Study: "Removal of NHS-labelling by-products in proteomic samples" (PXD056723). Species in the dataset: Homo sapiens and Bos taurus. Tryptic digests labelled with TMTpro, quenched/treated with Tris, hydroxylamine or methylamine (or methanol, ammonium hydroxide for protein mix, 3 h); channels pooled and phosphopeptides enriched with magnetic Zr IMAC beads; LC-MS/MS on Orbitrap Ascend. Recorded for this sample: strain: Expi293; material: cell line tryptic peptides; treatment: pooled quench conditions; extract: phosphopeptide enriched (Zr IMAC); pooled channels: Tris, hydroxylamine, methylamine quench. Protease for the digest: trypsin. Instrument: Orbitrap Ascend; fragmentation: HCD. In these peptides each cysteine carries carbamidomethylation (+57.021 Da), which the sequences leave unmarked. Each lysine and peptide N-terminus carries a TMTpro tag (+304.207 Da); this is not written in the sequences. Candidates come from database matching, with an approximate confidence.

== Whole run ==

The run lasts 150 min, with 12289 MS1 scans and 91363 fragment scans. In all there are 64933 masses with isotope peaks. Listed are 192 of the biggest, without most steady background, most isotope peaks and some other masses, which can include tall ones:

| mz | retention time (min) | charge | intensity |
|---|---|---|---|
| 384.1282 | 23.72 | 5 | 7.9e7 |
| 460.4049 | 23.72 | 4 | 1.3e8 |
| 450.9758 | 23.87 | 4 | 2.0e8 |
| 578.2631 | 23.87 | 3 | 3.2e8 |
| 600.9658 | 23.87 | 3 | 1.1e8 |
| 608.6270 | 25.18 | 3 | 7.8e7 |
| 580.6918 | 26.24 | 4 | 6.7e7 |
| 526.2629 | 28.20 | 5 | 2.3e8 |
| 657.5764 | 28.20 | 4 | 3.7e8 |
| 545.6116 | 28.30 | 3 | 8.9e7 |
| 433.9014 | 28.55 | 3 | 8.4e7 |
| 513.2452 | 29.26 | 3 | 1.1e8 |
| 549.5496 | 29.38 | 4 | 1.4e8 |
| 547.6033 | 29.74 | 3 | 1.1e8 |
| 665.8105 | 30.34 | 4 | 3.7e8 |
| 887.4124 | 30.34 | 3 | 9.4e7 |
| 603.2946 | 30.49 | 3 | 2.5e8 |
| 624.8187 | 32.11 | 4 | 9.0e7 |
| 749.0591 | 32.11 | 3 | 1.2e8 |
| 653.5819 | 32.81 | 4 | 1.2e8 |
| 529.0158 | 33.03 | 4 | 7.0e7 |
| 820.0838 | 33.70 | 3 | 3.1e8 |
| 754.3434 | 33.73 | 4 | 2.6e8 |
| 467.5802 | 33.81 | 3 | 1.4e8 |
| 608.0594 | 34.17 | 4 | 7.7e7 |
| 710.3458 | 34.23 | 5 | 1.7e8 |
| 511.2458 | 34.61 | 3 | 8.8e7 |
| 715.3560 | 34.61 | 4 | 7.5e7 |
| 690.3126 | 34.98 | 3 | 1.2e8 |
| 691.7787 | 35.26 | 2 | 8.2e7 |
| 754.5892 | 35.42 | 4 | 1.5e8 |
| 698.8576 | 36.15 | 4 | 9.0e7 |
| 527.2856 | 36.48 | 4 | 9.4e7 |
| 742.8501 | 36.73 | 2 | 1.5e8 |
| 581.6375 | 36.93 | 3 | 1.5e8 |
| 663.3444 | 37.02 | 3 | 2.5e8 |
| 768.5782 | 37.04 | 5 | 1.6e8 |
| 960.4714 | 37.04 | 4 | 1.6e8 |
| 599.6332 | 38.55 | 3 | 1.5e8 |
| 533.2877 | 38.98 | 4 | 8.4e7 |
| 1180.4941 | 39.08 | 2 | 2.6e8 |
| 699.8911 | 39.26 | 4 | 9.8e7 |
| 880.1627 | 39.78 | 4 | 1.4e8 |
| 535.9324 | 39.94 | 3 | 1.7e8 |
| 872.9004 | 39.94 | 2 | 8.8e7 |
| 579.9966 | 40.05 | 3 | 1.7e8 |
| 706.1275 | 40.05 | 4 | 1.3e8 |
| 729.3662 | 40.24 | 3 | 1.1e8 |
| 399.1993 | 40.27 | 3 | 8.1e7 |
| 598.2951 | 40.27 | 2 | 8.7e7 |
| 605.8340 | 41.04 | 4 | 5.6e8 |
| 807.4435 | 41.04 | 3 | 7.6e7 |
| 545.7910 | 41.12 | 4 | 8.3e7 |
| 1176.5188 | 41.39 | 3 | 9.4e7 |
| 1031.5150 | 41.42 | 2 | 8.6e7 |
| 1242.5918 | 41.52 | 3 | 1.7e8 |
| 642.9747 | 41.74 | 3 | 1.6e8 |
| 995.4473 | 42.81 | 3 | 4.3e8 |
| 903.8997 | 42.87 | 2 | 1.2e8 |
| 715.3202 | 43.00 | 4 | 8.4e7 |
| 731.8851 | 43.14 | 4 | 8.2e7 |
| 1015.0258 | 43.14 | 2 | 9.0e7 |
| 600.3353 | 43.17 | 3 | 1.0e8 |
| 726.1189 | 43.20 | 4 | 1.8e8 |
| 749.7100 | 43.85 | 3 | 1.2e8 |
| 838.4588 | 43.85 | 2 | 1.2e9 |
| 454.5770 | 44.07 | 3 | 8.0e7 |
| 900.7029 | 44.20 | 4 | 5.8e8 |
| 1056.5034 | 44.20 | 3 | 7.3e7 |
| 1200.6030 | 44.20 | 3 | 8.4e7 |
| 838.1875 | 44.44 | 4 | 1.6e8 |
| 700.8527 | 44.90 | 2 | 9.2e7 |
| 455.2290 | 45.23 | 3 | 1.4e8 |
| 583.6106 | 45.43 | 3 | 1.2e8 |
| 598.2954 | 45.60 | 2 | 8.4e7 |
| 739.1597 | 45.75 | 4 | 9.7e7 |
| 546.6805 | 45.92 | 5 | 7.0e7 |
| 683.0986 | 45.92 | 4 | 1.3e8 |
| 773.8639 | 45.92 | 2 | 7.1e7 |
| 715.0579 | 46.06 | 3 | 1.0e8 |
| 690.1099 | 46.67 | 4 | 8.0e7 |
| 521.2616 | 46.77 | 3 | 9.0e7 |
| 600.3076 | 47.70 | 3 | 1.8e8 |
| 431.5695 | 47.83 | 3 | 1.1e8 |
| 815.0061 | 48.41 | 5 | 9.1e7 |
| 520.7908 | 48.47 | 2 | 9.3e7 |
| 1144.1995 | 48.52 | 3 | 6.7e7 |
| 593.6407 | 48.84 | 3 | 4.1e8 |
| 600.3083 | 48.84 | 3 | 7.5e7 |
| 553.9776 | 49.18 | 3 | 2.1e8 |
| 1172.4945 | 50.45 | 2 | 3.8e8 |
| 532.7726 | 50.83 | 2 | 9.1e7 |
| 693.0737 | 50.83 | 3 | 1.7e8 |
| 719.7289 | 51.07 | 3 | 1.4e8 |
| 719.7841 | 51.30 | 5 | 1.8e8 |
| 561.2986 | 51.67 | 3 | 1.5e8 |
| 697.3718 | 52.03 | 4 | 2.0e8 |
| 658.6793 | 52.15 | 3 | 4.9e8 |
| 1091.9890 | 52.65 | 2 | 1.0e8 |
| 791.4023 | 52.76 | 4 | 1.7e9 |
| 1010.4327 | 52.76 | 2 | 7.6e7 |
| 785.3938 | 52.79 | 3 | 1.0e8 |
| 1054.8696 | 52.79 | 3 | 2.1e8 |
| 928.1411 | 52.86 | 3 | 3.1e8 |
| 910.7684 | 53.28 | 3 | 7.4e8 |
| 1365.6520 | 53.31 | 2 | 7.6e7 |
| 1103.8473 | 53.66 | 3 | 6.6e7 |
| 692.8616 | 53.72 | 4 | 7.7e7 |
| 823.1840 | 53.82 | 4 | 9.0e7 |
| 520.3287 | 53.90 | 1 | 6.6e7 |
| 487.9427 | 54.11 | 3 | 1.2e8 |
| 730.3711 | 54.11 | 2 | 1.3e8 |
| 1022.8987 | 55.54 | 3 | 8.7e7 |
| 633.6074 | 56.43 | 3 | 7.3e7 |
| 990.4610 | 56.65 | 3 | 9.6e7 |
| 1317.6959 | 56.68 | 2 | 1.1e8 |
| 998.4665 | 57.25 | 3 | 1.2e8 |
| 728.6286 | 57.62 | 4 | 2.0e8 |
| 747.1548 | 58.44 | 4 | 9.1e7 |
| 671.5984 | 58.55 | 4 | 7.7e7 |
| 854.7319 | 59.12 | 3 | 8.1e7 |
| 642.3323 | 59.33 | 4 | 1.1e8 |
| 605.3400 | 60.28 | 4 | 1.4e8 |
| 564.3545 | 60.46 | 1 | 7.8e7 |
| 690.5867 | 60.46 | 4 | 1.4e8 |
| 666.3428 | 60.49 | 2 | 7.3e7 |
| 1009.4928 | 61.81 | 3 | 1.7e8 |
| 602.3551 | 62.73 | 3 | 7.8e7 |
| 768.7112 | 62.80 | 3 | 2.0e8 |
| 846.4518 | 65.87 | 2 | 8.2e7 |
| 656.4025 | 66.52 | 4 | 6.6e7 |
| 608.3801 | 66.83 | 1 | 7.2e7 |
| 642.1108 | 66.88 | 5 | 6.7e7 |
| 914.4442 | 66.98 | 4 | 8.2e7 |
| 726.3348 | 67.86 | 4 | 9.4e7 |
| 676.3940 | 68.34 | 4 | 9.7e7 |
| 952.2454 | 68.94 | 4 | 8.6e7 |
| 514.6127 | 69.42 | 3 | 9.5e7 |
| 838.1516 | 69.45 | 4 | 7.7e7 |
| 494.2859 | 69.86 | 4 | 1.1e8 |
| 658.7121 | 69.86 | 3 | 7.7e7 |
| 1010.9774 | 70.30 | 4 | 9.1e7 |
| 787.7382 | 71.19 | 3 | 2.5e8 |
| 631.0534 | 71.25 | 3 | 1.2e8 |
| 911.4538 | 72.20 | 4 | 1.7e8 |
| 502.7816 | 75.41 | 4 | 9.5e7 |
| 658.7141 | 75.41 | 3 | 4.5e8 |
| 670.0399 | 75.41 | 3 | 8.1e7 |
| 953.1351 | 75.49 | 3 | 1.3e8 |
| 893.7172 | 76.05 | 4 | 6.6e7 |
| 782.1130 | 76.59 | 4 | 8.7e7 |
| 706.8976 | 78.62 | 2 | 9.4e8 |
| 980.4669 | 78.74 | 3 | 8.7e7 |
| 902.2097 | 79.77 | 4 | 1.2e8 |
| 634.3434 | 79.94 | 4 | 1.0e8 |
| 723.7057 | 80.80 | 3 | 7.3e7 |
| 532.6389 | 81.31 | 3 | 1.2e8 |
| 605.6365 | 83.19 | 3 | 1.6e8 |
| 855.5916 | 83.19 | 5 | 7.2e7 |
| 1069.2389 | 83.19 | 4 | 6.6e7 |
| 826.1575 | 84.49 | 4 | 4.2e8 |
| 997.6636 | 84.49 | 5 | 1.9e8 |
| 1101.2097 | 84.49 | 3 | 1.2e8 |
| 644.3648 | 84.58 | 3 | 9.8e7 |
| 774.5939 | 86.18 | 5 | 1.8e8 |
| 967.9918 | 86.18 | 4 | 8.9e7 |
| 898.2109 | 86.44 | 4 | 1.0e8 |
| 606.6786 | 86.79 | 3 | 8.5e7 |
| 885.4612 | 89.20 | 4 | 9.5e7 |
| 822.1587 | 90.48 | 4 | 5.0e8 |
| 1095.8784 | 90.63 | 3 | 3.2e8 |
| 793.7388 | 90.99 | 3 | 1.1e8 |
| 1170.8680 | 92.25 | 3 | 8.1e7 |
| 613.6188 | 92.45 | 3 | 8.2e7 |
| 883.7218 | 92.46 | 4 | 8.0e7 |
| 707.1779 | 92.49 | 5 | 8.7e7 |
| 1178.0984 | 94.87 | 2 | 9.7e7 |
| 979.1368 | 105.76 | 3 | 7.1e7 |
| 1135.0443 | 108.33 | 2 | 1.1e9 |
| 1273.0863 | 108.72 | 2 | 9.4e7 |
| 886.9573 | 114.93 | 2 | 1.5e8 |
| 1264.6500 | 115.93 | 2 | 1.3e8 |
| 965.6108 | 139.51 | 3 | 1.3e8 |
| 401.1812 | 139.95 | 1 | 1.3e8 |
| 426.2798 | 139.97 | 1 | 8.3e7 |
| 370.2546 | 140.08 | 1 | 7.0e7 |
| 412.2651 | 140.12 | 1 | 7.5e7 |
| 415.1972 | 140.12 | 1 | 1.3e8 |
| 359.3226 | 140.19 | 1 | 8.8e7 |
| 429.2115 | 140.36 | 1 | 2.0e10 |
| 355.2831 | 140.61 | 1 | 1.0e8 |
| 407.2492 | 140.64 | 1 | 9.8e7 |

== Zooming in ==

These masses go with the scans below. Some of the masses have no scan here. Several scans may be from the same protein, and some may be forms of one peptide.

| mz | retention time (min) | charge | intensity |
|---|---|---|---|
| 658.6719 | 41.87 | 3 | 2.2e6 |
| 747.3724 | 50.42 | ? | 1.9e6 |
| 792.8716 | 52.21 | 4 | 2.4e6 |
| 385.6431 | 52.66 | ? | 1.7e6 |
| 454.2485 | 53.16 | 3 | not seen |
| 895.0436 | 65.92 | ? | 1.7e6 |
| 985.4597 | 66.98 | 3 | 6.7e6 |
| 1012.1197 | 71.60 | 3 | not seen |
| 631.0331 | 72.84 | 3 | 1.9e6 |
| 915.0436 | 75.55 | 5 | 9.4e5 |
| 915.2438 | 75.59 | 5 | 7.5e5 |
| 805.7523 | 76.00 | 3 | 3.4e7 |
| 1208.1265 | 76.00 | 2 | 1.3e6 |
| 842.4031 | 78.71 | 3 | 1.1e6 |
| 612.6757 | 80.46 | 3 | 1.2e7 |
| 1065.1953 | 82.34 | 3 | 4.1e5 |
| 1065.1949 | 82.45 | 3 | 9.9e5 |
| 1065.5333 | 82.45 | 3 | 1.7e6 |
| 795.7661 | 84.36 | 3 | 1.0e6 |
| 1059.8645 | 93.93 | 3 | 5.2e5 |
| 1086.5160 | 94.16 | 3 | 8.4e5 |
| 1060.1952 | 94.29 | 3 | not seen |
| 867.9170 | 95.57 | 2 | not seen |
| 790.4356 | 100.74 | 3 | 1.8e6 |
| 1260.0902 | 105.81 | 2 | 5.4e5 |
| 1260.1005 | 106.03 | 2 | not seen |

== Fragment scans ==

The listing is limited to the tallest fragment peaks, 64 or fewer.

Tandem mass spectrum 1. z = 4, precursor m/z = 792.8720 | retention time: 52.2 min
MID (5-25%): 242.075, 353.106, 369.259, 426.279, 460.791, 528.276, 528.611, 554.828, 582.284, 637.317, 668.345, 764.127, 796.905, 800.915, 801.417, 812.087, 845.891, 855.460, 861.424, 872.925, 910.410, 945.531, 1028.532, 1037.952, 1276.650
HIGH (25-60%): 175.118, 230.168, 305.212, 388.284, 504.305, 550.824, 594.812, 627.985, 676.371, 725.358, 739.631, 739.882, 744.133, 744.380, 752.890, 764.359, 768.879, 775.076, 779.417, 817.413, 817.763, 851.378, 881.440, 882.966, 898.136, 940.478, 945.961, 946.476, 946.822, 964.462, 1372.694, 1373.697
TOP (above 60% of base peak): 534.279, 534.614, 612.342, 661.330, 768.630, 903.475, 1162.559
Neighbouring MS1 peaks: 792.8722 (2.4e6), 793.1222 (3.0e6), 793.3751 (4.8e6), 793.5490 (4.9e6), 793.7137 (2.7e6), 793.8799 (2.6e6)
Suggested sequence: LREQGTESRSS(+79.97)T(+79.97)PLPTISSSAENTR
Confidence in the match: 15%
Alternatives: LREQGTES(+79.97)RSST(+79.97)PLPTISSSAENTR (15%); LREQGTESRS(+79.97)ST(+79.97)PLPTISSSAENTR (15%); LREQGT(+79.97)ESRSST(+79.97)PLPTISSSAENTR (10%)
Source protein: Lamina-associated polypeptide 2, isoform alpha (TMPO, P42166), if the peptide is right
Fragment ions (best match): 175.118 y1 | 851.378 y8 | 964.462 y9 | 1162.559 y11 | 1372.694 y13 | 594.812 b8-NH3++ | 305.212 whole tag | 1373.697 y13 isotope

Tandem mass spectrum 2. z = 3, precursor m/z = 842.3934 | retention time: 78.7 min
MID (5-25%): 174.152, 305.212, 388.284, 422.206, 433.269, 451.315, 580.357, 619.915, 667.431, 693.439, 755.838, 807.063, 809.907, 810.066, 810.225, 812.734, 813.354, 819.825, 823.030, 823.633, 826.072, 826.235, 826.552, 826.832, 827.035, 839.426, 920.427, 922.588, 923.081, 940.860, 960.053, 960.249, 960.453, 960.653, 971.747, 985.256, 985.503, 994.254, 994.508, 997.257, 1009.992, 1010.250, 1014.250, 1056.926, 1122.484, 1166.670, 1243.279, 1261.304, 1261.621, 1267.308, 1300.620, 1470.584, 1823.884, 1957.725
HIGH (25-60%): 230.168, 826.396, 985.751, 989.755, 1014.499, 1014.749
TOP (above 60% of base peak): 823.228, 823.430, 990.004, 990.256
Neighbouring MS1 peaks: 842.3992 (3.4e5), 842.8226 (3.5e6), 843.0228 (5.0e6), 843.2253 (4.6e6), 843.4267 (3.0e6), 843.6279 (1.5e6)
Suggested sequence: QNGSNDSDRYSDNEEGK via the M+2 peak
Confidence in the match: 50%
Alternatives: n/a
Source protein: Lamina-associated polypeptide 2, isoform alpha (TMPO, P42166), if the peptide is right
Fragment ions: 451.315 y1 | 433.269 b1 | 920.427 b6 | 1122.484 b8 | 755.838 b11-H2O++ | 813.354 b12-H2O++ | 305.212 whole tag

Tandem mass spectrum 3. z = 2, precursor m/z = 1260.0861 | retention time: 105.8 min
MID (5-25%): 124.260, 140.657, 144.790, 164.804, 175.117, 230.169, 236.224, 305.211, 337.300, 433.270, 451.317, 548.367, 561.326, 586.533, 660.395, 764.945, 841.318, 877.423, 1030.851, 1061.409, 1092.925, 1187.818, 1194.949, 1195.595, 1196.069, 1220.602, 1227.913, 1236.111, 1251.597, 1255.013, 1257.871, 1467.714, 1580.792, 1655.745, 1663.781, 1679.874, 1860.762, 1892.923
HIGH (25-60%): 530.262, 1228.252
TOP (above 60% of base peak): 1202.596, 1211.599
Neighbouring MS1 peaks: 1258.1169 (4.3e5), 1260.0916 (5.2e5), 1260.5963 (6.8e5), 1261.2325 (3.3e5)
Suggested sequence: QQVSWEQEFLVGSS(+79.97)PGGSGR
Confidence in the match: 80%
Alternatives: QQVSWEQEFLVGS(+79.97)SPGGSGR (5%)
Source protein: Spindlin interactor and repressor of chromatin-binding protein (SPINDOC, Q9BUA3)
Fragment ions (best match): 175.117 y1 | 530.262 y6 | 841.318 y9 | 433.270 b1 | 561.326 b2 | 660.395 b3 | 305.211 whole tag

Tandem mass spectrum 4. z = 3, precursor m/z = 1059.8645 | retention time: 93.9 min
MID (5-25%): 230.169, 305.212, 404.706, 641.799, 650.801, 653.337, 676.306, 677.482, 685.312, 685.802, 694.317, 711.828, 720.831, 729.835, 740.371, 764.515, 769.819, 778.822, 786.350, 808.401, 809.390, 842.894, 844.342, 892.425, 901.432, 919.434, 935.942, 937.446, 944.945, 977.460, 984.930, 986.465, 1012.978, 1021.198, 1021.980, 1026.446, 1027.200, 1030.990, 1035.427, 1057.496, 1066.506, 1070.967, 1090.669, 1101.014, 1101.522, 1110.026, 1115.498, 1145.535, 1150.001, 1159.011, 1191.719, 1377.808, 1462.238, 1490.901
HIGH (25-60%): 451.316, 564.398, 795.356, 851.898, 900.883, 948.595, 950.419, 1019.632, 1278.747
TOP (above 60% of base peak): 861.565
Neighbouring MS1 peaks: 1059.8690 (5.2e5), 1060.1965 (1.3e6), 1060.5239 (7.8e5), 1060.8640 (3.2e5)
Suggested sequence: SSSSSS(+79.97)QPEHSAMLVSTAASPSLIK
Confidence in the match: 85%
Alternatives: SSSSS(+79.97)SQPEHSAMLVSTAASPSLIK (5%)
Source protein: Lamina-associated polypeptide 2, isoform alpha (TMPO, P42166)
Fragment ions (best match): 451.316 y1 | 564.398 y2 | 677.482 y3 | 764.515 y4 | 861.565 y5 | 948.595 y6 | 1019.632 y7 | 1090.669 y8 | 1191.719 y9 | 1278.747 y10 | 1377.808 y11 | 1490.901 y12 | 653.337 b4 | 740.371 b5 | 1035.427 b7 | 778.822 b12++ | 844.342 b13++ | 900.883 b14++ | 950.419 b15++ | 1115.498 b19++ | 1159.011 b20++ | 809.390 b6-H3PO4 | 937.446 b7-H3PO4 | 650.801 b10-H3PO4++ | 694.317 b11-H3PO4++ | 729.835 b12-H3PO4++ | 769.819 b12-H2O++ | 795.356 b13-H3PO4++ | 851.898 b14-H3PO4++ | 901.432 b15-H3PO4++ | 944.945 b16-H3PO4++ | 984.930 b16-H2O++ | 1030.990 b18-H3PO4++ | 1070.967 b18-H2O++ | 1066.506 b19-H3PO4++ | 1110.026 b20-H3PO4++ | 1150.001 b20-H2O++ | 1027.200 p-H3PO4+++ | 305.212 whole tag

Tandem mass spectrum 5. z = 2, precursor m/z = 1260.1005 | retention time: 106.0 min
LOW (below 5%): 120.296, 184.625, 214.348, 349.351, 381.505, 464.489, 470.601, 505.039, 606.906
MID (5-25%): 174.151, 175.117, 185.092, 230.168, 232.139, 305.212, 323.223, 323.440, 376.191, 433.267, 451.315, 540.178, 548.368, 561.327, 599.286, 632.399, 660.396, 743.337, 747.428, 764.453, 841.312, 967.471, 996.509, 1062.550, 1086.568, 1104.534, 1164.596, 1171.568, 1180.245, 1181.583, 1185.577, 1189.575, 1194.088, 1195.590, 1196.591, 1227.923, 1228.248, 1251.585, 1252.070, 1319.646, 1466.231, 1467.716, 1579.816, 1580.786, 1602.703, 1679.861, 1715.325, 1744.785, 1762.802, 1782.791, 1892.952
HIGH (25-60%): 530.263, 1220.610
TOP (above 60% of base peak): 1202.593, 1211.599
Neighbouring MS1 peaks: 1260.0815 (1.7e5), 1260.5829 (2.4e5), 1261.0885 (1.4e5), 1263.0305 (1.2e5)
Suggested sequence: QQVSWEQEFLVGSS(+79.97)PGGSGR
Confidence in the match: 90%
Alternatives: n/a
Source protein: Spindlin interactor and repressor of chromatin-binding protein (SPINDOC, Q9BUA3)
Fragment ions: 175.117 y1 | 232.139 y2 | 376.191 y4 | 530.263 y6 | 841.312 y9 | 433.267 b1 | 561.327 b2 | 660.396 b3 | 747.428 b4 | 1062.550 b6 | 1319.646 b8 | 1579.816 b10 | 599.286 y7-H3PO4 | 743.337 y9-H3PO4 | 632.399 a3 | 1251.585 p-NH3++ | 305.212 whole tag

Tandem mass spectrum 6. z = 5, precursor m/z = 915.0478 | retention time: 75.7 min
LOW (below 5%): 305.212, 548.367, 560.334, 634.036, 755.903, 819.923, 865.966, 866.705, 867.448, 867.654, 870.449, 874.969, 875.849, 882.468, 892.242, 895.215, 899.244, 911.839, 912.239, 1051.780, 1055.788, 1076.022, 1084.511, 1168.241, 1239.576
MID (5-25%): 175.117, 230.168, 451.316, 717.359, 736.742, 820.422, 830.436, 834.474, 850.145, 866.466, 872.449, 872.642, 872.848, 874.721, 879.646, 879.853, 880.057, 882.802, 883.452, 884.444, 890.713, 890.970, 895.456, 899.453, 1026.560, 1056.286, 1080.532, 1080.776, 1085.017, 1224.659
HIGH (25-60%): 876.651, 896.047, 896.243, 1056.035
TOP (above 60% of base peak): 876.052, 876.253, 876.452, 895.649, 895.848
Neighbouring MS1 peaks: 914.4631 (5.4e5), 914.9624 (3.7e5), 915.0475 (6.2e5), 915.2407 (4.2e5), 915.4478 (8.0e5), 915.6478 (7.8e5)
Suggested sequence: NRPPLPAGTNS(+79.97)KGPPDFS(+79.97)SDEEREPTPVLGSGAAAAGR
Confidence in the match: 15%
Alternatives: NRPPLPAGTNS(+79.97)KGPPDFSS(+79.97)DEEREPTPVLGSGAAAAGR (15%); NRPPLPAGTNSKGPPDFS(+79.97)S(+79.97)DEEREPTPVLGSGAAAAGR (10%); NRPPLPAGT(+79.97)NSKGPPDFS(+79.97)SDEEREPTPVLGSGAAAAGR (5%)
Source protein: Lamina-associated polypeptide 2, isoform alpha (TMPO, P42166), if the peptide is right
Fragment ions (best match): 175.117 y1 | 717.359 y9 | 830.436 y10 | 1026.560 y12 | 1224.659 y14 | 819.923 y17++ | 884.444 y18++ | 305.212 whole tag | 820.422 y17++ isotope

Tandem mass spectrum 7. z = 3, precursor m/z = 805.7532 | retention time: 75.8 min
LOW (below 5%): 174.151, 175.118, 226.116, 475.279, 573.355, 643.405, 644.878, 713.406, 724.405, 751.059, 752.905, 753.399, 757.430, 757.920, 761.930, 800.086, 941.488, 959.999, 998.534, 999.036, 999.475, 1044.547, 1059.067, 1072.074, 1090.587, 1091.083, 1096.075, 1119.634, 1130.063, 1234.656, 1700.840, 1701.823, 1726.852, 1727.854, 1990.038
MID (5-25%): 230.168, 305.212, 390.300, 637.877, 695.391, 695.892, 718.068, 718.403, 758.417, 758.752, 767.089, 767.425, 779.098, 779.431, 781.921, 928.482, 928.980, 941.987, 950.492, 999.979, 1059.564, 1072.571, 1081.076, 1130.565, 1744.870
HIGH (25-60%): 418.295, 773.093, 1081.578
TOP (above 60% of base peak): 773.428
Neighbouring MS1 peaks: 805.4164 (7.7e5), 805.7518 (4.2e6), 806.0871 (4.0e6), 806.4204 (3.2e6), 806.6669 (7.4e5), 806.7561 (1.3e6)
Suggested sequence: LPQTS(+79.97)DDEKKDF
Confidence in the match: 70%
Alternatives: LPQT(+79.97)SDDEKKDF (30%)
Source protein: SRA stem-loop-interacting RNA-binding protein, mitochondrial (SLIRP, Q9GZT3)
Fragment ions (best match): 713.406 y3 | 573.355 y4++ | 637.877 y5++ | 695.391 y6++ | 752.905 y7++ | 999.475 y11++ | 418.295 b1 | 643.405 b3 | 950.492 y11-H3PO4++ | 928.482 b6-H3PO4 | 1059.067 b10-H2O++ | 1059.564 b10-NH3++ | 390.300 a1 | 773.093 p-H3PO4+++ | 800.086 p-NH3+++ | 305.212 whole tag | 695.892 y6++ isotope | 773.428 p-H3PO4+++ isotope | 999.979 y11++ isotope

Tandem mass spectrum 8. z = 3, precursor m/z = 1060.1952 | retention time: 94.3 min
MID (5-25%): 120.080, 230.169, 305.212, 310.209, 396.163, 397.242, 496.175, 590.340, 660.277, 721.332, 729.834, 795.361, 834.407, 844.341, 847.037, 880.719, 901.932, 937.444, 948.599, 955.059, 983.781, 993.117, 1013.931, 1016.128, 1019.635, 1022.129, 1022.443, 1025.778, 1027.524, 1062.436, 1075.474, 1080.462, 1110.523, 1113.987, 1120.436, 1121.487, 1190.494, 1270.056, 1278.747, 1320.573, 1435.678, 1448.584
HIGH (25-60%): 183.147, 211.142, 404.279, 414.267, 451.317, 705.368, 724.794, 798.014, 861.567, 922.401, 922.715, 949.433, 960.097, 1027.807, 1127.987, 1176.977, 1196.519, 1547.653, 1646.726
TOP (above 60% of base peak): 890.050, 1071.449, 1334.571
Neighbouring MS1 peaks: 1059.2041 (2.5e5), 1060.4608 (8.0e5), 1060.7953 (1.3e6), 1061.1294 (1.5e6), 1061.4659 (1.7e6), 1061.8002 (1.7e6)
Suggested sequence: SSS(+79.97)SSSQPEHSAMLVSTAASPSLIK via the M+1 peak
Confidence in the match: 25%
Alternatives: SS(+79.97)SSSSQPEHSAMLVSTAASPSLIK via the M+1 peak (20%); SSSS(+79.97)SSQPEHSAMLVSTAASPSLIK via the M+1 peak (15%); SSSSS(+79.97)SQPEHSAMLVSTAASPSLIK via the M+1 peak (15%)
Source protein: Lamina-associated polypeptide 2, isoform alpha (TMPO, P42166), if the peptide is right
Fragment ions (best match): 451.317 y1 | 861.567 y5 | 948.599 y6 | 1019.635 y7 | 1278.747 y10 | 844.341 b13++ | 937.444 b7-H3PO4 | 729.834 b12-H3PO4++ | 795.361 b13-H3PO4++ | 305.212 whole tag

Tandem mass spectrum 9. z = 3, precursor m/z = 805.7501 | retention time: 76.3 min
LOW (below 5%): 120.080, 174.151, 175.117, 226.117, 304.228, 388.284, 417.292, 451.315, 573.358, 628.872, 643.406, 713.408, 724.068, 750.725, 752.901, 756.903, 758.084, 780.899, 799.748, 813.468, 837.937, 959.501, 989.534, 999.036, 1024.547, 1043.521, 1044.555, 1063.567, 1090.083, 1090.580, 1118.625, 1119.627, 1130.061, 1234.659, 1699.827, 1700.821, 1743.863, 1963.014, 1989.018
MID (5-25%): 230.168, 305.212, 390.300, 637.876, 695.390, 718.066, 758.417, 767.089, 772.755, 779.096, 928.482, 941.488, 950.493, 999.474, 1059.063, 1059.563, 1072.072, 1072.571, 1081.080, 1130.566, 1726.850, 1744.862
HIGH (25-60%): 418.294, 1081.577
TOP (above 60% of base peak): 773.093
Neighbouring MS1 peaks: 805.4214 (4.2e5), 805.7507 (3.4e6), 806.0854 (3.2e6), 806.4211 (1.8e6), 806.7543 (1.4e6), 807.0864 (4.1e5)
Suggested sequence: LPQTS(+79.97)DDEKKDF
Confidence in the match: 70%
Alternatives: LPQT(+79.97)SDDEKKDF (25%)
Source protein: SRA stem-loop-interacting RNA-binding protein, mitochondrial (SLIRP, Q9GZT3)
Fragment ions (best match): 713.408 y3 | 573.358 y4++ | 637.876 y5++ | 695.390 y6++ | 752.901 y7++ | 999.474 y11++ | 418.294 b1 | 643.406 b3 | 628.872 y5-H2O++ | 837.937 y9-H3PO4++ | 950.493 y11-H3PO4++ | 813.468 b5-H3PO4 | 1043.521 b7-H3PO4 | 1059.063 b10-H2O++ | 1059.563 b10-NH3++ | 390.300 a1 | 773.093 p-H3PO4+++ | 799.748 p-H2O+++ | 226.117 internal PQ | 120.080 F immonium | 305.212 whole tag

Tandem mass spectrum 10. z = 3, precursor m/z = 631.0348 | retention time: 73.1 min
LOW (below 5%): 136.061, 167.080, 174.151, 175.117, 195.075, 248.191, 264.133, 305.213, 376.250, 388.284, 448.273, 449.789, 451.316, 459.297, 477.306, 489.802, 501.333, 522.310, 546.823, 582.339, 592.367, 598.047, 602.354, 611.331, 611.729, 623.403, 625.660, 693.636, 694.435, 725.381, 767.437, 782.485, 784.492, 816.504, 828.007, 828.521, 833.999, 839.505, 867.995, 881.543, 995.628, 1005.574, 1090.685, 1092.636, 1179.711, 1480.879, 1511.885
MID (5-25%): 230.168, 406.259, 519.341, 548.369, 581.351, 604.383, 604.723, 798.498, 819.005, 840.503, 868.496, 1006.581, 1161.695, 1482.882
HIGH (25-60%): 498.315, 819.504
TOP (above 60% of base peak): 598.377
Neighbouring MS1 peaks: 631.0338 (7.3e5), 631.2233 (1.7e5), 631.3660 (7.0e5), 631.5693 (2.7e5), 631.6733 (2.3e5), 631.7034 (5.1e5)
Suggested sequence: TLIPS(+79.97)PPPRPK
Confidence in the match: 99%
Alternatives: n/a
Source protein: ADP-ribosylation factor-binding protein GGA3 (GGA3, Q9NZ52)
Fragment ions: 451.316 y1 | 548.369 y2 | 449.789 y5++ | 995.628 y6 | 498.315 y6++ | 406.259 b1 | 519.341 b2 | 784.492 y4-NH3 | 881.543 y5-NH3 | 489.802 y6-NH3++ | 1161.695 y8-H3PO4 | 581.351 y8-H3PO4++ | 694.435 y10-H3PO4++ | 501.333 b2-H2O | 798.498 b5-H3PO4 | 598.377 p-H3PO4+++ | 305.213 whole tag

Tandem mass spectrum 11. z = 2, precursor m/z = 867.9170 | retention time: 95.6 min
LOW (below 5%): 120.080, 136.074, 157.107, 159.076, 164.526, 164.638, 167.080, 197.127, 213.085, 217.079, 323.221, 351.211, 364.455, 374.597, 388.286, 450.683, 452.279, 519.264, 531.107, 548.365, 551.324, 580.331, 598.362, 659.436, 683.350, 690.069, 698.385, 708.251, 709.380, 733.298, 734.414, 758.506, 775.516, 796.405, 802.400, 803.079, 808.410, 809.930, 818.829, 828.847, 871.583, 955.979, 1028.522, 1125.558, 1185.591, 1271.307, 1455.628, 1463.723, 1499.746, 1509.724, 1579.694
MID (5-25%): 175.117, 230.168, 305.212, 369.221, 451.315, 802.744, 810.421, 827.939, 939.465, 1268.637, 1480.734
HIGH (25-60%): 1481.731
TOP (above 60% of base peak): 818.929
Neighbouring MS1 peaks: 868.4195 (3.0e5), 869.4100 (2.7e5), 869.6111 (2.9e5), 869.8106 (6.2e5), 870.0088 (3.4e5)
Suggested sequence: FQETEFLS(+79.97)PPR
Confidence in the match: 99%
Alternatives: n/a
Source protein: Lamina-associated polypeptide 2, isoform alpha (TMPO, P42166)
Fragment ions: 175.117 y1 | 369.221 y3 | 452.279 b1 | 580.331 b2 | 709.380 b3 | 810.421 b4 | 939.465 b5 | 157.107 y1-H2O | 351.211 y3-H2O | 551.324 y5-H3PO4 | 698.385 y6-H3PO4 | 1185.591 y10-H3PO4 | 1268.637 b8-H3PO4 | 818.929 p-H3PO4++ | 120.080 F immonium | 305.212 whole tag

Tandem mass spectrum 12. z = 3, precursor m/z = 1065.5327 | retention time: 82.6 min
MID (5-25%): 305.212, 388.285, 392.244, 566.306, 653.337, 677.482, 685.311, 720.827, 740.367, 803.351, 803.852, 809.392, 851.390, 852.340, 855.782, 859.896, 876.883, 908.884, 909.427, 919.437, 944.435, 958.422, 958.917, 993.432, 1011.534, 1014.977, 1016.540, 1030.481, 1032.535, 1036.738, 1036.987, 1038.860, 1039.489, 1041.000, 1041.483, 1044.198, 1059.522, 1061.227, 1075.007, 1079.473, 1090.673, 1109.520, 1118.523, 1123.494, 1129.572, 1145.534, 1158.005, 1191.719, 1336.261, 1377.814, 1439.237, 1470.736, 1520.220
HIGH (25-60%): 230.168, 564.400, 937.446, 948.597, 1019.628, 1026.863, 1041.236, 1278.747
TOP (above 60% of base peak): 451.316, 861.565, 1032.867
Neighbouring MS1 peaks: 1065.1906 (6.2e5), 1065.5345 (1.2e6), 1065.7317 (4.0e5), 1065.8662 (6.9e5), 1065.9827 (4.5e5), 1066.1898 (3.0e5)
Suggested sequence: SSSSSS(+79.97)QPEHSAM(+15.99)LVSTAASPSLIK via the M+1 peak
Confidence in the match: 80%
Alternatives: SSSSSSQPEHS(+79.97)AM(+15.99)LVSTAASPSLIK via the M+1 peak (15%)
Source protein: Lamina-associated polypeptide 2, isoform alpha (TMPO, P42166)
Fragment ions (best match): 451.316 y1 | 564.400 y2 | 677.482 y3 | 861.565 y5 | 948.597 y6 | 1019.628 y7 | 1090.673 y8 | 1191.719 y9 | 1278.747 y10 | 1377.814 y11 | 392.244 b1 | 566.306 b3 | 653.337 b4 | 740.367 b5 | 852.340 b13++ | 908.884 b14++ | 958.422 b15++ | 1123.494 b19++ | 809.392 b6-H3PO4 | 937.446 b7-H3PO4 | 803.351 b13-H3PO4++ | 859.896 b14-H3PO4++ | 909.427 b15-H3PO4++ | 1158.005 b20-H2O++ | 1032.535 p-H3PO4+++ | 1059.522 p-NH3+++ | 305.212 whole tag | 803.852 b13-H3PO4++ isotope | 958.917 b15++ isotope | 1032.867 p-H3PO4+++ isotope

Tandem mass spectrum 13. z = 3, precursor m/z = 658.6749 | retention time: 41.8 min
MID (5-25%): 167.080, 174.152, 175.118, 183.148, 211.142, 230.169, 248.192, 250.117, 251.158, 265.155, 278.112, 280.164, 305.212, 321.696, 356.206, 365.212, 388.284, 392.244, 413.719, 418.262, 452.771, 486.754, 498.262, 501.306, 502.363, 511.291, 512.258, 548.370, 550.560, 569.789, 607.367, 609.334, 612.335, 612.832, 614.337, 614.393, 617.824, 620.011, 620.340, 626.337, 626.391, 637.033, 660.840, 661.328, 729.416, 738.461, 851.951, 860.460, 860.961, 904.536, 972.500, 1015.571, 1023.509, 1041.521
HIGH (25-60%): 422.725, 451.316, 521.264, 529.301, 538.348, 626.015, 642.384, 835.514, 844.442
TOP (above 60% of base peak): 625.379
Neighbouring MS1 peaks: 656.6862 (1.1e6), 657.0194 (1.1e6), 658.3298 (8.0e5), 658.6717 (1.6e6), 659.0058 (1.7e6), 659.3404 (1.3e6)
Suggested sequence: SHISDQS(+79.97)PLSSK
Confidence in the match: 99%
Alternatives: n/a
Source protein: Lamina-associated polypeptide 2, isoform alpha (TMPO, P42166)
Fragment ions: 451.316 y1 | 538.348 y2 | 625.379 y3 | 738.461 y4 | 835.514 y5 | 418.262 y5++ | 392.244 b1 | 529.301 b2 | 265.155 b2++ | 642.384 b3 | 321.696 b3++ | 729.416 b4 | 365.212 b4++ | 844.442 b5 | 422.725 b5++ | 972.500 b6 | 486.754 b6++ | 607.367 y3-H2O | 904.536 y6-H3PO4 | 452.771 y6-H3PO4++ | 617.824 y9-H3PO4++ | 511.291 b2-H2O | 356.206 b4-H2O++ | 413.719 b5-H2O++ | 1041.521 b7-H3PO4 | 521.264 b7-H3PO4++ | 569.789 b8-H3PO4++ | 626.337 b9-H3PO4++ | 501.306 a2 | 614.393 a3 | 626.015 p-H3PO4+++ | 183.148 internal PL-CO | 211.142 internal PL | 305.212 whole tag

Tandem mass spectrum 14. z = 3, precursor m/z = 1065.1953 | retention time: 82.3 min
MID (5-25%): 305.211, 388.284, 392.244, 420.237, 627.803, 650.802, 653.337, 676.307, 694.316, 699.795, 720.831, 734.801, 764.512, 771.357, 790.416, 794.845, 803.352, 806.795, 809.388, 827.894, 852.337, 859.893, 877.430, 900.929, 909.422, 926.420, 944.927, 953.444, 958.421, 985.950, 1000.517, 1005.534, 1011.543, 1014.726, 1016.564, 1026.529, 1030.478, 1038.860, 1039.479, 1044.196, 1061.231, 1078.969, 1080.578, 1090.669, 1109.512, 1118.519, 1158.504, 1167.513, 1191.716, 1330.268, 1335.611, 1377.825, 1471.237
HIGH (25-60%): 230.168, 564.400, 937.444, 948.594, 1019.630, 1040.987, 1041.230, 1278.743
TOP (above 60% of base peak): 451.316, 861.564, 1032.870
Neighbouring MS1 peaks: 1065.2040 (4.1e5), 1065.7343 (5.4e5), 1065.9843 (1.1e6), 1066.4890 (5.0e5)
Relative to scan 4, the neutral mass is about 15.99 Da heavier. Recurring here: scan 4's y4, y5, y6, y7, y8, y9, y10 and y11. Moved by the same mass, divided by the ion's charge: that scan's b13++ to 852.337, b15++ to 958.421.
Suggested sequence: SSSSS(+79.97)SQPEHSAM(+15.99)LVSTAASPSLIK
Confidence in the match: 50%
Alternatives: SSSSSS(+79.97)QPEHSAM(+15.99)LVSTAASPSLIK (35%)
Source protein: Lamina-associated polypeptide 2, isoform alpha (TMPO, P42166)
Fragment ions (best match): 451.316 y1 | 564.400 y2 | 764.512 y4 | 861.564 y5 | 948.594 y6 | 1019.630 y7 | 1090.669 y8 | 1191.716 y9 | 1278.743 y10 | 1377.825 y11 | 392.244 b1 | 653.337 b4 | 699.795 b10++ | 852.337 b13++ | 958.421 b15++ | 809.388 b6-H3PO4 | 937.444 b7-H3PO4 | 650.802 b10-H3PO4++ | 694.316 b11-H3PO4++ | 734.801 b11-NH3++ | 803.352 b13-H3PO4++ | 859.893 b14-H3PO4++ | 909.422 b15-H3PO4++ | 1078.969 b18-H2O++ | 1158.504 b20-NH3++ | 305.211 whole tag

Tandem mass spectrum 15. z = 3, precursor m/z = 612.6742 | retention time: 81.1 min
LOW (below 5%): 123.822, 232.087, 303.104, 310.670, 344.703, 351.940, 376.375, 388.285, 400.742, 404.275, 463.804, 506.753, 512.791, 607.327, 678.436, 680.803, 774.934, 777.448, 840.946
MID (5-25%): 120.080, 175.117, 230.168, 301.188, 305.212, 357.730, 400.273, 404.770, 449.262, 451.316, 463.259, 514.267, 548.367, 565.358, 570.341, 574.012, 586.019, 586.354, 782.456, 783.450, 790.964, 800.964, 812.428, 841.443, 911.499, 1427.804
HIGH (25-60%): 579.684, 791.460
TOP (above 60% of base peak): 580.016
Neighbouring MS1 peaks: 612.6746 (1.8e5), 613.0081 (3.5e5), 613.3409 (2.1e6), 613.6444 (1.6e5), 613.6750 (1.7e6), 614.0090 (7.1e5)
Suggested sequence: RAS(+79.97)LLVGGLAGPGGAR
Confidence in the match: 90%
Alternatives: n/a
Source protein: Delphilin (GRID2IP, A4D2P6)
Fragment ions: 175.117 y1 | 514.267 y6 | 911.499 y11 | 812.428 b4 | 463.259 b5++ | 512.791 b6++ | 301.188 b3-H3PO4++ | 357.730 b4-H3PO4++ | 463.804 b6-H3PO4++ | 782.456 b15-H3PO4++ | 580.016 p-H3PO4+++ | 305.212 whole tag

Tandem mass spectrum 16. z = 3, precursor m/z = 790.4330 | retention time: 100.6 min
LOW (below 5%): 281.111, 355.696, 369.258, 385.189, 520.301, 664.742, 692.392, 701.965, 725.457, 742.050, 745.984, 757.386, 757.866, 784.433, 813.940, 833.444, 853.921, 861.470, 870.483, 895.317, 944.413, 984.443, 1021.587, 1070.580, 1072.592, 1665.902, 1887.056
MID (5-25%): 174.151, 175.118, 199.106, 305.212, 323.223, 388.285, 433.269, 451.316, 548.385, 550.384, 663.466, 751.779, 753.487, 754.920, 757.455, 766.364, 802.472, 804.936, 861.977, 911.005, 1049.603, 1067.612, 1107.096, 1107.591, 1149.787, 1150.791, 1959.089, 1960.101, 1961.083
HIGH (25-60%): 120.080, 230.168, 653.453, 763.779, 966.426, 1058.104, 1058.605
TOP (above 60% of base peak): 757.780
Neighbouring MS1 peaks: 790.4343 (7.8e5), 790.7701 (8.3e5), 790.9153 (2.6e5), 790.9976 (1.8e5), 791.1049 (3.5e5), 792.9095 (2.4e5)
Suggested sequence: QSMDMS(+79.97)PIKIVK
Confidence in the match: 99%
Alternatives: n/a
Source protein: ATP-dependent RNA helicase DHX8 (DHX8, Q14562)
Fragment ions: 451.316 y1 | 550.384 y2 | 663.466 y3 | 548.385 y4++ | 653.453 y6++ | 802.472 y8++ | 433.269 b1 | 520.301 b2 | 766.364 b4 | 853.921 b9++ | 753.487 y8-H3PO4++ | 966.426 b6-H3PO4 | 804.936 b9-H3PO4++ | 861.470 b10-H3PO4++ | 911.005 b11-H3PO4++ | 757.780 p-H3PO4+++ | 784.433 p-H2O+++ | 305.212 whole tag | 861.977 b10-H3PO4++ isotope

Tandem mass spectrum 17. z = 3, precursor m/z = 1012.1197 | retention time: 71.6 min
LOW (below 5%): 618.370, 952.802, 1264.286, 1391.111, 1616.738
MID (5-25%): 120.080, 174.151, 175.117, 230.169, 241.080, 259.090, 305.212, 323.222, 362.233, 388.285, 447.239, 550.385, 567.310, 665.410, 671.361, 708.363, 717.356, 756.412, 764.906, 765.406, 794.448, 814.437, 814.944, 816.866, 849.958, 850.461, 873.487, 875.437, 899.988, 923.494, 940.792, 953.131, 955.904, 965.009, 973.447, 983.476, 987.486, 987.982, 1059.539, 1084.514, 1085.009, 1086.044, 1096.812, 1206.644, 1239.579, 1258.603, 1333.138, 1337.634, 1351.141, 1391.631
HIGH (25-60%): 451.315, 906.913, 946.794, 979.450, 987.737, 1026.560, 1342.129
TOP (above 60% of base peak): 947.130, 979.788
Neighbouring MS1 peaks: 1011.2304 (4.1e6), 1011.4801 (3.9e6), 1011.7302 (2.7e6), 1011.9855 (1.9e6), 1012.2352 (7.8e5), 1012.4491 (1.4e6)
Suggested sequence: GPPDFS(+79.97)SDEEREPT(+79.97)PVLGSGAAAAGR
Confidence in the match: 55%
Alternatives: GPPDFSS(+79.97)DEEREPT(+79.97)PVLGSGAAAAGR (35%)
Source protein: Lamina-associated polypeptide 2, isoform alpha (TMPO, P42166)
Fragment ions (best match): 175.117 y1 | 717.356 y9 | 1026.560 y12 | 362.233 b1 | 671.361 b4 | 1206.644 y14-H3PO4 | 875.437 y18-H3PO4++ | 816.866 b12-H3PO4++ | 955.904 b14-H3PO4++ | 979.450 p-H3PO4+++ | 120.080 F immonium | 305.212 whole tag | 979.788 p-H3PO4+++ isotope

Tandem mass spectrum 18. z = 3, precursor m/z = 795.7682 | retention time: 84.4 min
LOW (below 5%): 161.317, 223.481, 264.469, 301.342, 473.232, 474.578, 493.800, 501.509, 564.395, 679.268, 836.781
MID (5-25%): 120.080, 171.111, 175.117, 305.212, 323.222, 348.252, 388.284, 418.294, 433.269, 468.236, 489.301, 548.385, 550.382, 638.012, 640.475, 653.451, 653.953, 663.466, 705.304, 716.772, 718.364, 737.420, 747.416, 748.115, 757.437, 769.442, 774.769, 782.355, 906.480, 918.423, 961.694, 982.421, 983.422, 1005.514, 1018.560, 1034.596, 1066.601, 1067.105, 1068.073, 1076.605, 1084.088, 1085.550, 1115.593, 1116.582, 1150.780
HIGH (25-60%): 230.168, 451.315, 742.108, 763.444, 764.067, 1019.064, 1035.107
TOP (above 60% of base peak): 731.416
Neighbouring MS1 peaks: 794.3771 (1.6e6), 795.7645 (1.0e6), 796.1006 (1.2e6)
Against scan 16, this peptide measures about 16.01 Da heavier. Recurring here: scan 16's b1, y1, y2, y3, y4++ and y6++. Moved by the same mass: scan 16's b4 to 782.355.
Suggested sequence: QSM(+15.99)DMS(+79.97)PIKIVK
Confidence in the match: 85%
Alternatives: n/a
Source protein: ATP-dependent RNA helicase DHX8 (DHX8, Q14562)
Fragment ions: 451.315 y1 | 550.382 y2 | 663.466 y3 | 548.385 y4++ | 653.451 y6++ | 433.269 b1 | 782.355 b4 | 718.364 b4-CH4SO | 982.421 b6-H3PO4 | 305.212 whole tag | 653.953 y6++ isotope

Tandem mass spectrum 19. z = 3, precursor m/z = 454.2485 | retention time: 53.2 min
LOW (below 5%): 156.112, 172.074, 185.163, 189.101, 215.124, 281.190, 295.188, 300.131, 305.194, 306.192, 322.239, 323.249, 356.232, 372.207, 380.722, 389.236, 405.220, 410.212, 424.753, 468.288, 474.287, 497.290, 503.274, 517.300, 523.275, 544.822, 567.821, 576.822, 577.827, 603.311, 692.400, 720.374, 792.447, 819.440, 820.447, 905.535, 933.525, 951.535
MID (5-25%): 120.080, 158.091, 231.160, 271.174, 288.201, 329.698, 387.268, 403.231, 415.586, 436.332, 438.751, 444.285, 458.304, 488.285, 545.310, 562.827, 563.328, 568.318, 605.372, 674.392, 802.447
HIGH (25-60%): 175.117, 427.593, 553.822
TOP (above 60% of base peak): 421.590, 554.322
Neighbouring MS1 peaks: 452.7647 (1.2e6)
Suggested sequence: RQS(+79.97)FAVLR
Confidence in the match: 99%
Alternatives: n/a
Source protein: Protein phosphatase Slingshot homolog 3 (SSH3, Q8TE77)
Fragment ions: 175.117 y1 | 288.201 y2 | 387.268 y3 | 458.304 y4 | 605.372 y5 | 231.160 b1++ | 295.188 b2++ | 158.091 y1-NH3 | 271.174 y2-NH3 | 674.392 y6-H3PO4 | 802.447 y7-H3PO4 | 329.698 b3-H3PO4++ | 403.231 b4-H3PO4++ | 438.751 b5-H3PO4++ | 488.285 b6-H3PO4++ | 544.822 b7-H3PO4++ | 421.590 p-H3PO4+++ | 120.080 F immonium

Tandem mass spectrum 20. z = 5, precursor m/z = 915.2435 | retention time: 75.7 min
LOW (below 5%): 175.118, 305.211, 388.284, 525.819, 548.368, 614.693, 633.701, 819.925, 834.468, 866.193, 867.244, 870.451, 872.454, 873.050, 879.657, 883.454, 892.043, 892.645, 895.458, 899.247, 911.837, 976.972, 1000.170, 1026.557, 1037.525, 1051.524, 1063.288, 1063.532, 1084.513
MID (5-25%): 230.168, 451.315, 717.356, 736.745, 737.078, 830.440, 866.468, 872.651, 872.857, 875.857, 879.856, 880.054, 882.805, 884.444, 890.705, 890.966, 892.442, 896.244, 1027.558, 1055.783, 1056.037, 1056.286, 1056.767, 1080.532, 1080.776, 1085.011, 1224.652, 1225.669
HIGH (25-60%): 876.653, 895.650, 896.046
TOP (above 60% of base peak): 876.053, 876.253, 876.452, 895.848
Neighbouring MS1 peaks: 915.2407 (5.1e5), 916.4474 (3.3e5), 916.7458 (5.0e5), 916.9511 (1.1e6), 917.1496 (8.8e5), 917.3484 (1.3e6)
Suggested sequence: NRPPLPAGTNS(+79.97)KGPPDFS(+79.97)SDEEREPTPVLGSGAAAAGR via the M+1 peak
Confidence in the match: 15%
Alternatives: NRPPLPAGTNS(+79.97)KGPPDFSS(+79.97)DEEREPTPVLGSGAAAAGR via the M+1 peak (15%); NRPPLPAGTNSKGPPDFS(+79.97)S(+79.97)DEEREPTPVLGSGAAAAGR via the M+1 peak (10%); NRPPLPAGT(+79.97)NSKGPPDFS(+79.97)SDEEREPTPVLGSGAAAAGR via the M+1 peak (5%)
Source protein: Lamina-associated polypeptide 2, isoform alpha (TMPO, P42166), if the peptide is right
Fragment ions (best match): 175.118 y1 | 717.356 y9 | 830.440 y10 | 1026.557 y12 | 1224.652 y14 | 819.925 y17++ | 884.444 y18++ | 525.819 b7++ | 305.211 whole tag | 1027.558 y12 isotope

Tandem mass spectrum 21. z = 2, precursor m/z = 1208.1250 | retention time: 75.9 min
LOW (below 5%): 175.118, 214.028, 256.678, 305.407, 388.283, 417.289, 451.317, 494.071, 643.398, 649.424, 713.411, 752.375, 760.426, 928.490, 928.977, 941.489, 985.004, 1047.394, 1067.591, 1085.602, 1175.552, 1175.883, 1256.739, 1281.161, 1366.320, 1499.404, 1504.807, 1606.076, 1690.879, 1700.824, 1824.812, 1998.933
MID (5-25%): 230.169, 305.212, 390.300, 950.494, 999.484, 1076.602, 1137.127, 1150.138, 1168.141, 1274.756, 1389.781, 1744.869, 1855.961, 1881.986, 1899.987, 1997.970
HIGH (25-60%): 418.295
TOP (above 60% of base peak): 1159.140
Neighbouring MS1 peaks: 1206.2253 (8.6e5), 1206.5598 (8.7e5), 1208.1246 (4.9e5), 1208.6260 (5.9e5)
Suggested sequence: LPQTS(+79.97)DDEKKDF
Confidence in the match: 70%
Alternatives: LPQT(+79.97)SDDEKKDF (25%)
Source protein: SRA stem-loop-interacting RNA-binding protein, mitochondrial (SLIRP, Q9GZT3)
Fragment ions (best match): 713.411 y3 | 1274.756 y5 | 1389.781 y6 | 1504.807 y7 | 1997.970 y11 | 999.484 y11++ | 418.295 b1 | 1256.739 y5-H2O | 1899.987 y11-H3PO4 | 950.494 y11-H3PO4++ | 1076.602 b11-H3PO4++ | 390.300 a1 | 1159.140 p-H3PO4++ | 305.212 whole tag

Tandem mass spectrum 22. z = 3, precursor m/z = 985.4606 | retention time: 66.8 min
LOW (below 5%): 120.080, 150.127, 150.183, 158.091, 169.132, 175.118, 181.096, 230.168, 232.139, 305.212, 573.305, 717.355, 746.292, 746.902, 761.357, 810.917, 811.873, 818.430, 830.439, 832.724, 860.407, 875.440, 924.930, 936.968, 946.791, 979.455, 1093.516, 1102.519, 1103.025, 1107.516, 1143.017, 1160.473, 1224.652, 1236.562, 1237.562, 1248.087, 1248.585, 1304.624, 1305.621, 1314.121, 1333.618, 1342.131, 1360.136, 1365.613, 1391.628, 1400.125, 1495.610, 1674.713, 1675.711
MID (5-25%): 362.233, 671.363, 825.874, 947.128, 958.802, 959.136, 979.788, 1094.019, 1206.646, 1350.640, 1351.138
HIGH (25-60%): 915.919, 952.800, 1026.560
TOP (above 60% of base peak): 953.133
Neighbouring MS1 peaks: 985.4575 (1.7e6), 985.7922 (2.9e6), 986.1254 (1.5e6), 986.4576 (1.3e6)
Suggested sequence: GPPDFSSDEEREPT(+79.97)PVLGSGAAAAGR
Confidence in the match: 99%
Alternatives: n/a
Source protein: Lamina-associated polypeptide 2, isoform alpha (TMPO, P42166)
Fragment ions: 175.118 y1 | 232.139 y2 | 573.305 y7 | 717.355 y9 | 830.439 y10 | 1026.560 y12 | 1304.624 y14 | 362.233 b1 | 671.363 b4 | 818.430 b5 | 1107.516 b8 | 1236.562 b9 | 1365.613 b10 | 761.357 b11++ | 825.874 b12++ | 158.091 y1-NH3 | 1206.646 y14-H3PO4 | 810.917 y17-H3PO4++ | 875.440 y18-H3PO4++ | 1093.516 y22-H3PO4++ | 1248.087 y25-H3PO4++ | 915.919 b14-H3PO4++ | 952.800 p-H3PO4+++ | 979.455 p-H2O+++ | 979.788 p-NH3+++ | 120.080 F immonium | 305.212 whole tag | 953.133 p-H3PO4+++ isotope | 1094.019 y22-H3PO4++ isotope | 1237.562 b9 isotope | 1248.585 y25-H3PO4++ isotope | 1305.621 y14 isotope

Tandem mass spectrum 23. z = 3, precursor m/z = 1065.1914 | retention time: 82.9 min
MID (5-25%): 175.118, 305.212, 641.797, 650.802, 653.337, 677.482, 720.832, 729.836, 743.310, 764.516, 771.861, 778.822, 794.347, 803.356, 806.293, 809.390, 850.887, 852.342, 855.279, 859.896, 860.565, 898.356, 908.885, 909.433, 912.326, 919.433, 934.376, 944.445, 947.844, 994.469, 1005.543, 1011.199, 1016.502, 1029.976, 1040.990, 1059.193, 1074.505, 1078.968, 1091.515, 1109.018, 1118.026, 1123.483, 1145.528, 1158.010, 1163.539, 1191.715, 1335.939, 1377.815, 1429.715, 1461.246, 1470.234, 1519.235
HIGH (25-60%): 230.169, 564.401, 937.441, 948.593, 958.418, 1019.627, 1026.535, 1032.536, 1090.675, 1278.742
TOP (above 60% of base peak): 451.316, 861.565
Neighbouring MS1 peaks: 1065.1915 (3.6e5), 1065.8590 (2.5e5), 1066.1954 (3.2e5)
Suggested sequence: SSSSS(+79.97)SQPEHSAM(+15.99)LVSTAASPSLIK
Confidence in the match: 45%
Alternatives: SSSSSS(+79.97)QPEHSAM(+15.99)LVSTAASPSLIK (40%); S(+79.97)SSSSSQPEHSAM(+15.99)LVSTAASPSLIK (10%)
Source protein: Lamina-associated polypeptide 2, isoform alpha (TMPO, P42166)
Fragment ions (best match): 451.316 y1 | 564.401 y2 | 677.482 y3 | 764.516 y4 | 861.565 y5 | 948.593 y6 | 1019.627 y7 | 1090.675 y8 | 1191.715 y9 | 1278.742 y10 | 1377.815 y11 | 653.337 b4 | 743.310 b11++ | 778.822 b12++ | 852.342 b13++ | 908.885 b14++ | 958.418 b15++ | 1123.483 b19++ | 809.390 b6-H3PO4 | 937.441 b7-H3PO4 | 1163.539 b9-H3PO4 | 650.802 b10-H3PO4++ | 729.836 b12-H3PO4++ | 803.356 b13-H3PO4++ | 859.896 b14-H3PO4++ | 909.433 b15-H3PO4++ | 1078.968 b18-H2O++ | 1074.505 b19-H3PO4++ | 1118.026 b20-H3PO4++ | 1158.010 b20-H2O++ | 1032.536 p-H3PO4+++ | 1059.193 p-H2O+++ | 305.212 whole tag

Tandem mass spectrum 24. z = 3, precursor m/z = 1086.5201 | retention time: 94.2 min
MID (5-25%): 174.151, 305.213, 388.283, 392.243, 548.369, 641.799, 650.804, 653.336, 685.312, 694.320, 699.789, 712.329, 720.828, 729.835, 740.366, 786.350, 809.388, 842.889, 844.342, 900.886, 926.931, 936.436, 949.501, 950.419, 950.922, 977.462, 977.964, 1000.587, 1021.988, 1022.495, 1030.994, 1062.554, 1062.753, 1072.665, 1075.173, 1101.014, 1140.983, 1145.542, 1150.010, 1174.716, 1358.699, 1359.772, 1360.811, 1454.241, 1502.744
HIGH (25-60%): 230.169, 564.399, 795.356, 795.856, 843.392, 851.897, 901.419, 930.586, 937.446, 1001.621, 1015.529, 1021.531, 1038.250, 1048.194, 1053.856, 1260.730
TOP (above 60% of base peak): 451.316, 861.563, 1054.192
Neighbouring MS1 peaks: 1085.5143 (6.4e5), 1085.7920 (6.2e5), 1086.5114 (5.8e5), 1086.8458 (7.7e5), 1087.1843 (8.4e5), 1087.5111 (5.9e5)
Against scan 4, the neutral mass is about 79.97 Da heavier. Shared peaks include that scan's b4, b5, b13++, b14++, b15++, y1, y2 and y5. Moved by the same mass: scan 4's y10 to 1358.699.
Suggested sequence: SSSSSS(+79.97)QPEHSAMLVSTAAS(+79.97)PSLIK
Confidence in the match: 95%
Alternatives: n/a
Source protein: Lamina-associated polypeptide 2, isoform alpha (TMPO, P42166)
Fragment ions: 451.316 y1 | 564.399 y2 | 861.563 y5 | 1358.699 y10 | 392.243 b1 | 653.336 b4 | 740.366 b5 | 699.789 b10++ | 844.342 b13++ | 900.886 b14++ | 950.419 b15++ | 930.586 y6-H3PO4 | 1001.621 y7-H3PO4 | 1072.665 y8-H3PO4 | 1260.730 y10-H3PO4 | 809.388 b6-H3PO4 | 937.446 b7-H3PO4 | 650.804 b10-H3PO4++ | 694.320 b11-H3PO4++ | 729.835 b12-H3PO4++ | 795.356 b13-H3PO4++ | 851.897 b14-H3PO4++ | 1030.994 b18-H3PO4++ | 1150.010 b20-H3PO4++ | 1053.856 p-H3PO4+++ | 305.213 whole tag | 795.856 b13-H3PO4++ isotope | 950.922 b15++ isotope | 1054.192 p-H3PO4+++ isotope

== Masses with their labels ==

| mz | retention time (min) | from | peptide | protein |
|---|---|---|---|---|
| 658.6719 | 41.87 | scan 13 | SHISDQS(+79.97)PLSSK | TMPO |
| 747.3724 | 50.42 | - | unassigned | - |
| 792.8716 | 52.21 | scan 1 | LREQGTESRSS(+79.97)T(+79.97)PLPTISSSAENTR (only a guess) | TMPO, if the peptide is right |
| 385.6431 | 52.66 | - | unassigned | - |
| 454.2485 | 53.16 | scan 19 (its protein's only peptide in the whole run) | RQS(+79.97)FAVLR | SSH3 (rests on one peptide) |
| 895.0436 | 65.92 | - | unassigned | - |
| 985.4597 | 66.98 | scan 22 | GPPDFSSDEEREPT(+79.97)PVLGSGAAAAGR | TMPO |
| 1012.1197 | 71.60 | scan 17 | GPPDFS(+79.97)SDEEREPT(+79.97)PVLGSGAAAAGR (site uncertain) | TMPO |
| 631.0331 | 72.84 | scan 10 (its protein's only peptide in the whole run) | TLIPS(+79.97)PPPRPK | GGA3 (rests on one peptide) |
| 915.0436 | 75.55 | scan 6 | NRPPLPAGTNS(+79.97)KGPPDFS(+79.97)SDEEREPTPVLGSGAAAAGR (only a guess) | TMPO, if the peptide is right |
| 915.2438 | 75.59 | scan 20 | NRPPLPAGTNS(+79.97)KGPPDFS(+79.97)SDEEREPTPVLGSGAAAAGR via the M+1 peak (only a guess) | TMPO, if the peptide is right |
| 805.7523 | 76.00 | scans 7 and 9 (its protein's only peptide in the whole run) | LPQTS(+79.97)DDEKKDF (site uncertain) | SLIRP (rests on one peptide) |
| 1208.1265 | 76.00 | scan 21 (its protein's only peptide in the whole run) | LPQTS(+79.97)DDEKKDF (site uncertain) | SLIRP (rests on one peptide) |
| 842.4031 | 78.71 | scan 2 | QNGSNDSDRYSDNEEGK via the M+2 peak (only a guess) | TMPO, if the peptide is right |
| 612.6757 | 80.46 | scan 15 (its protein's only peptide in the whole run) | RAS(+79.97)LLVGGLAGPGGAR | GRID2IP (rests on one peptide) |
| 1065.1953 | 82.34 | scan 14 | SSSSS(+79.97)SQPEHSAM(+15.99)LVSTAASPSLIK (site uncertain) | TMPO |
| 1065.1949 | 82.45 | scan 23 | SSSSS(+79.97)SQPEHSAM(+15.99)LVSTAASPSLIK (site uncertain) | TMPO |
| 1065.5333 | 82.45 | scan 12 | SSSSSS(+79.97)QPEHSAM(+15.99)LVSTAASPSLIK via the M+1 peak (site uncertain) | TMPO |
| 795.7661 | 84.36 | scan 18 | QSM(+15.99)DMS(+79.97)PIKIVK | DHX8 |
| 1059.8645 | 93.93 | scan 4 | SSSSSS(+79.97)QPEHSAMLVSTAASPSLIK (site uncertain) | TMPO |
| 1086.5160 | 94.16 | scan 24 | SSSSSS(+79.97)QPEHSAMLVSTAAS(+79.97)PSLIK | TMPO |
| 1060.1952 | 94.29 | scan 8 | SSS(+79.97)SSSQPEHSAMLVSTAASPSLIK via the M+1 peak (only a guess) | TMPO, if the peptide is right |
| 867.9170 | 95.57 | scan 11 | FQETEFLS(+79.97)PPR | TMPO |
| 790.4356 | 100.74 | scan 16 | QSMDMS(+79.97)PIKIVK | DHX8 |
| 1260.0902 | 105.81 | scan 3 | QQVSWEQEFLVGSS(+79.97)PGGSGR (site uncertain) | SPINDOC |
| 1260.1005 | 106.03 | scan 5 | QQVSWEQEFLVGSS(+79.97)PGGSGR | SPINDOC |

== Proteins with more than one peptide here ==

- Scans 4, 11, 12, 13, 14, 17, 22, 23 and 24: 4 peptides of Lamina-associated polypeptide 2, isoform alpha (TMPO, P42166). These scans cover residues 61-86, 291-315, 345-356 and 417-427 of its 694 residues. Scans 1, 2, 6, 8 and 20 may belong here too.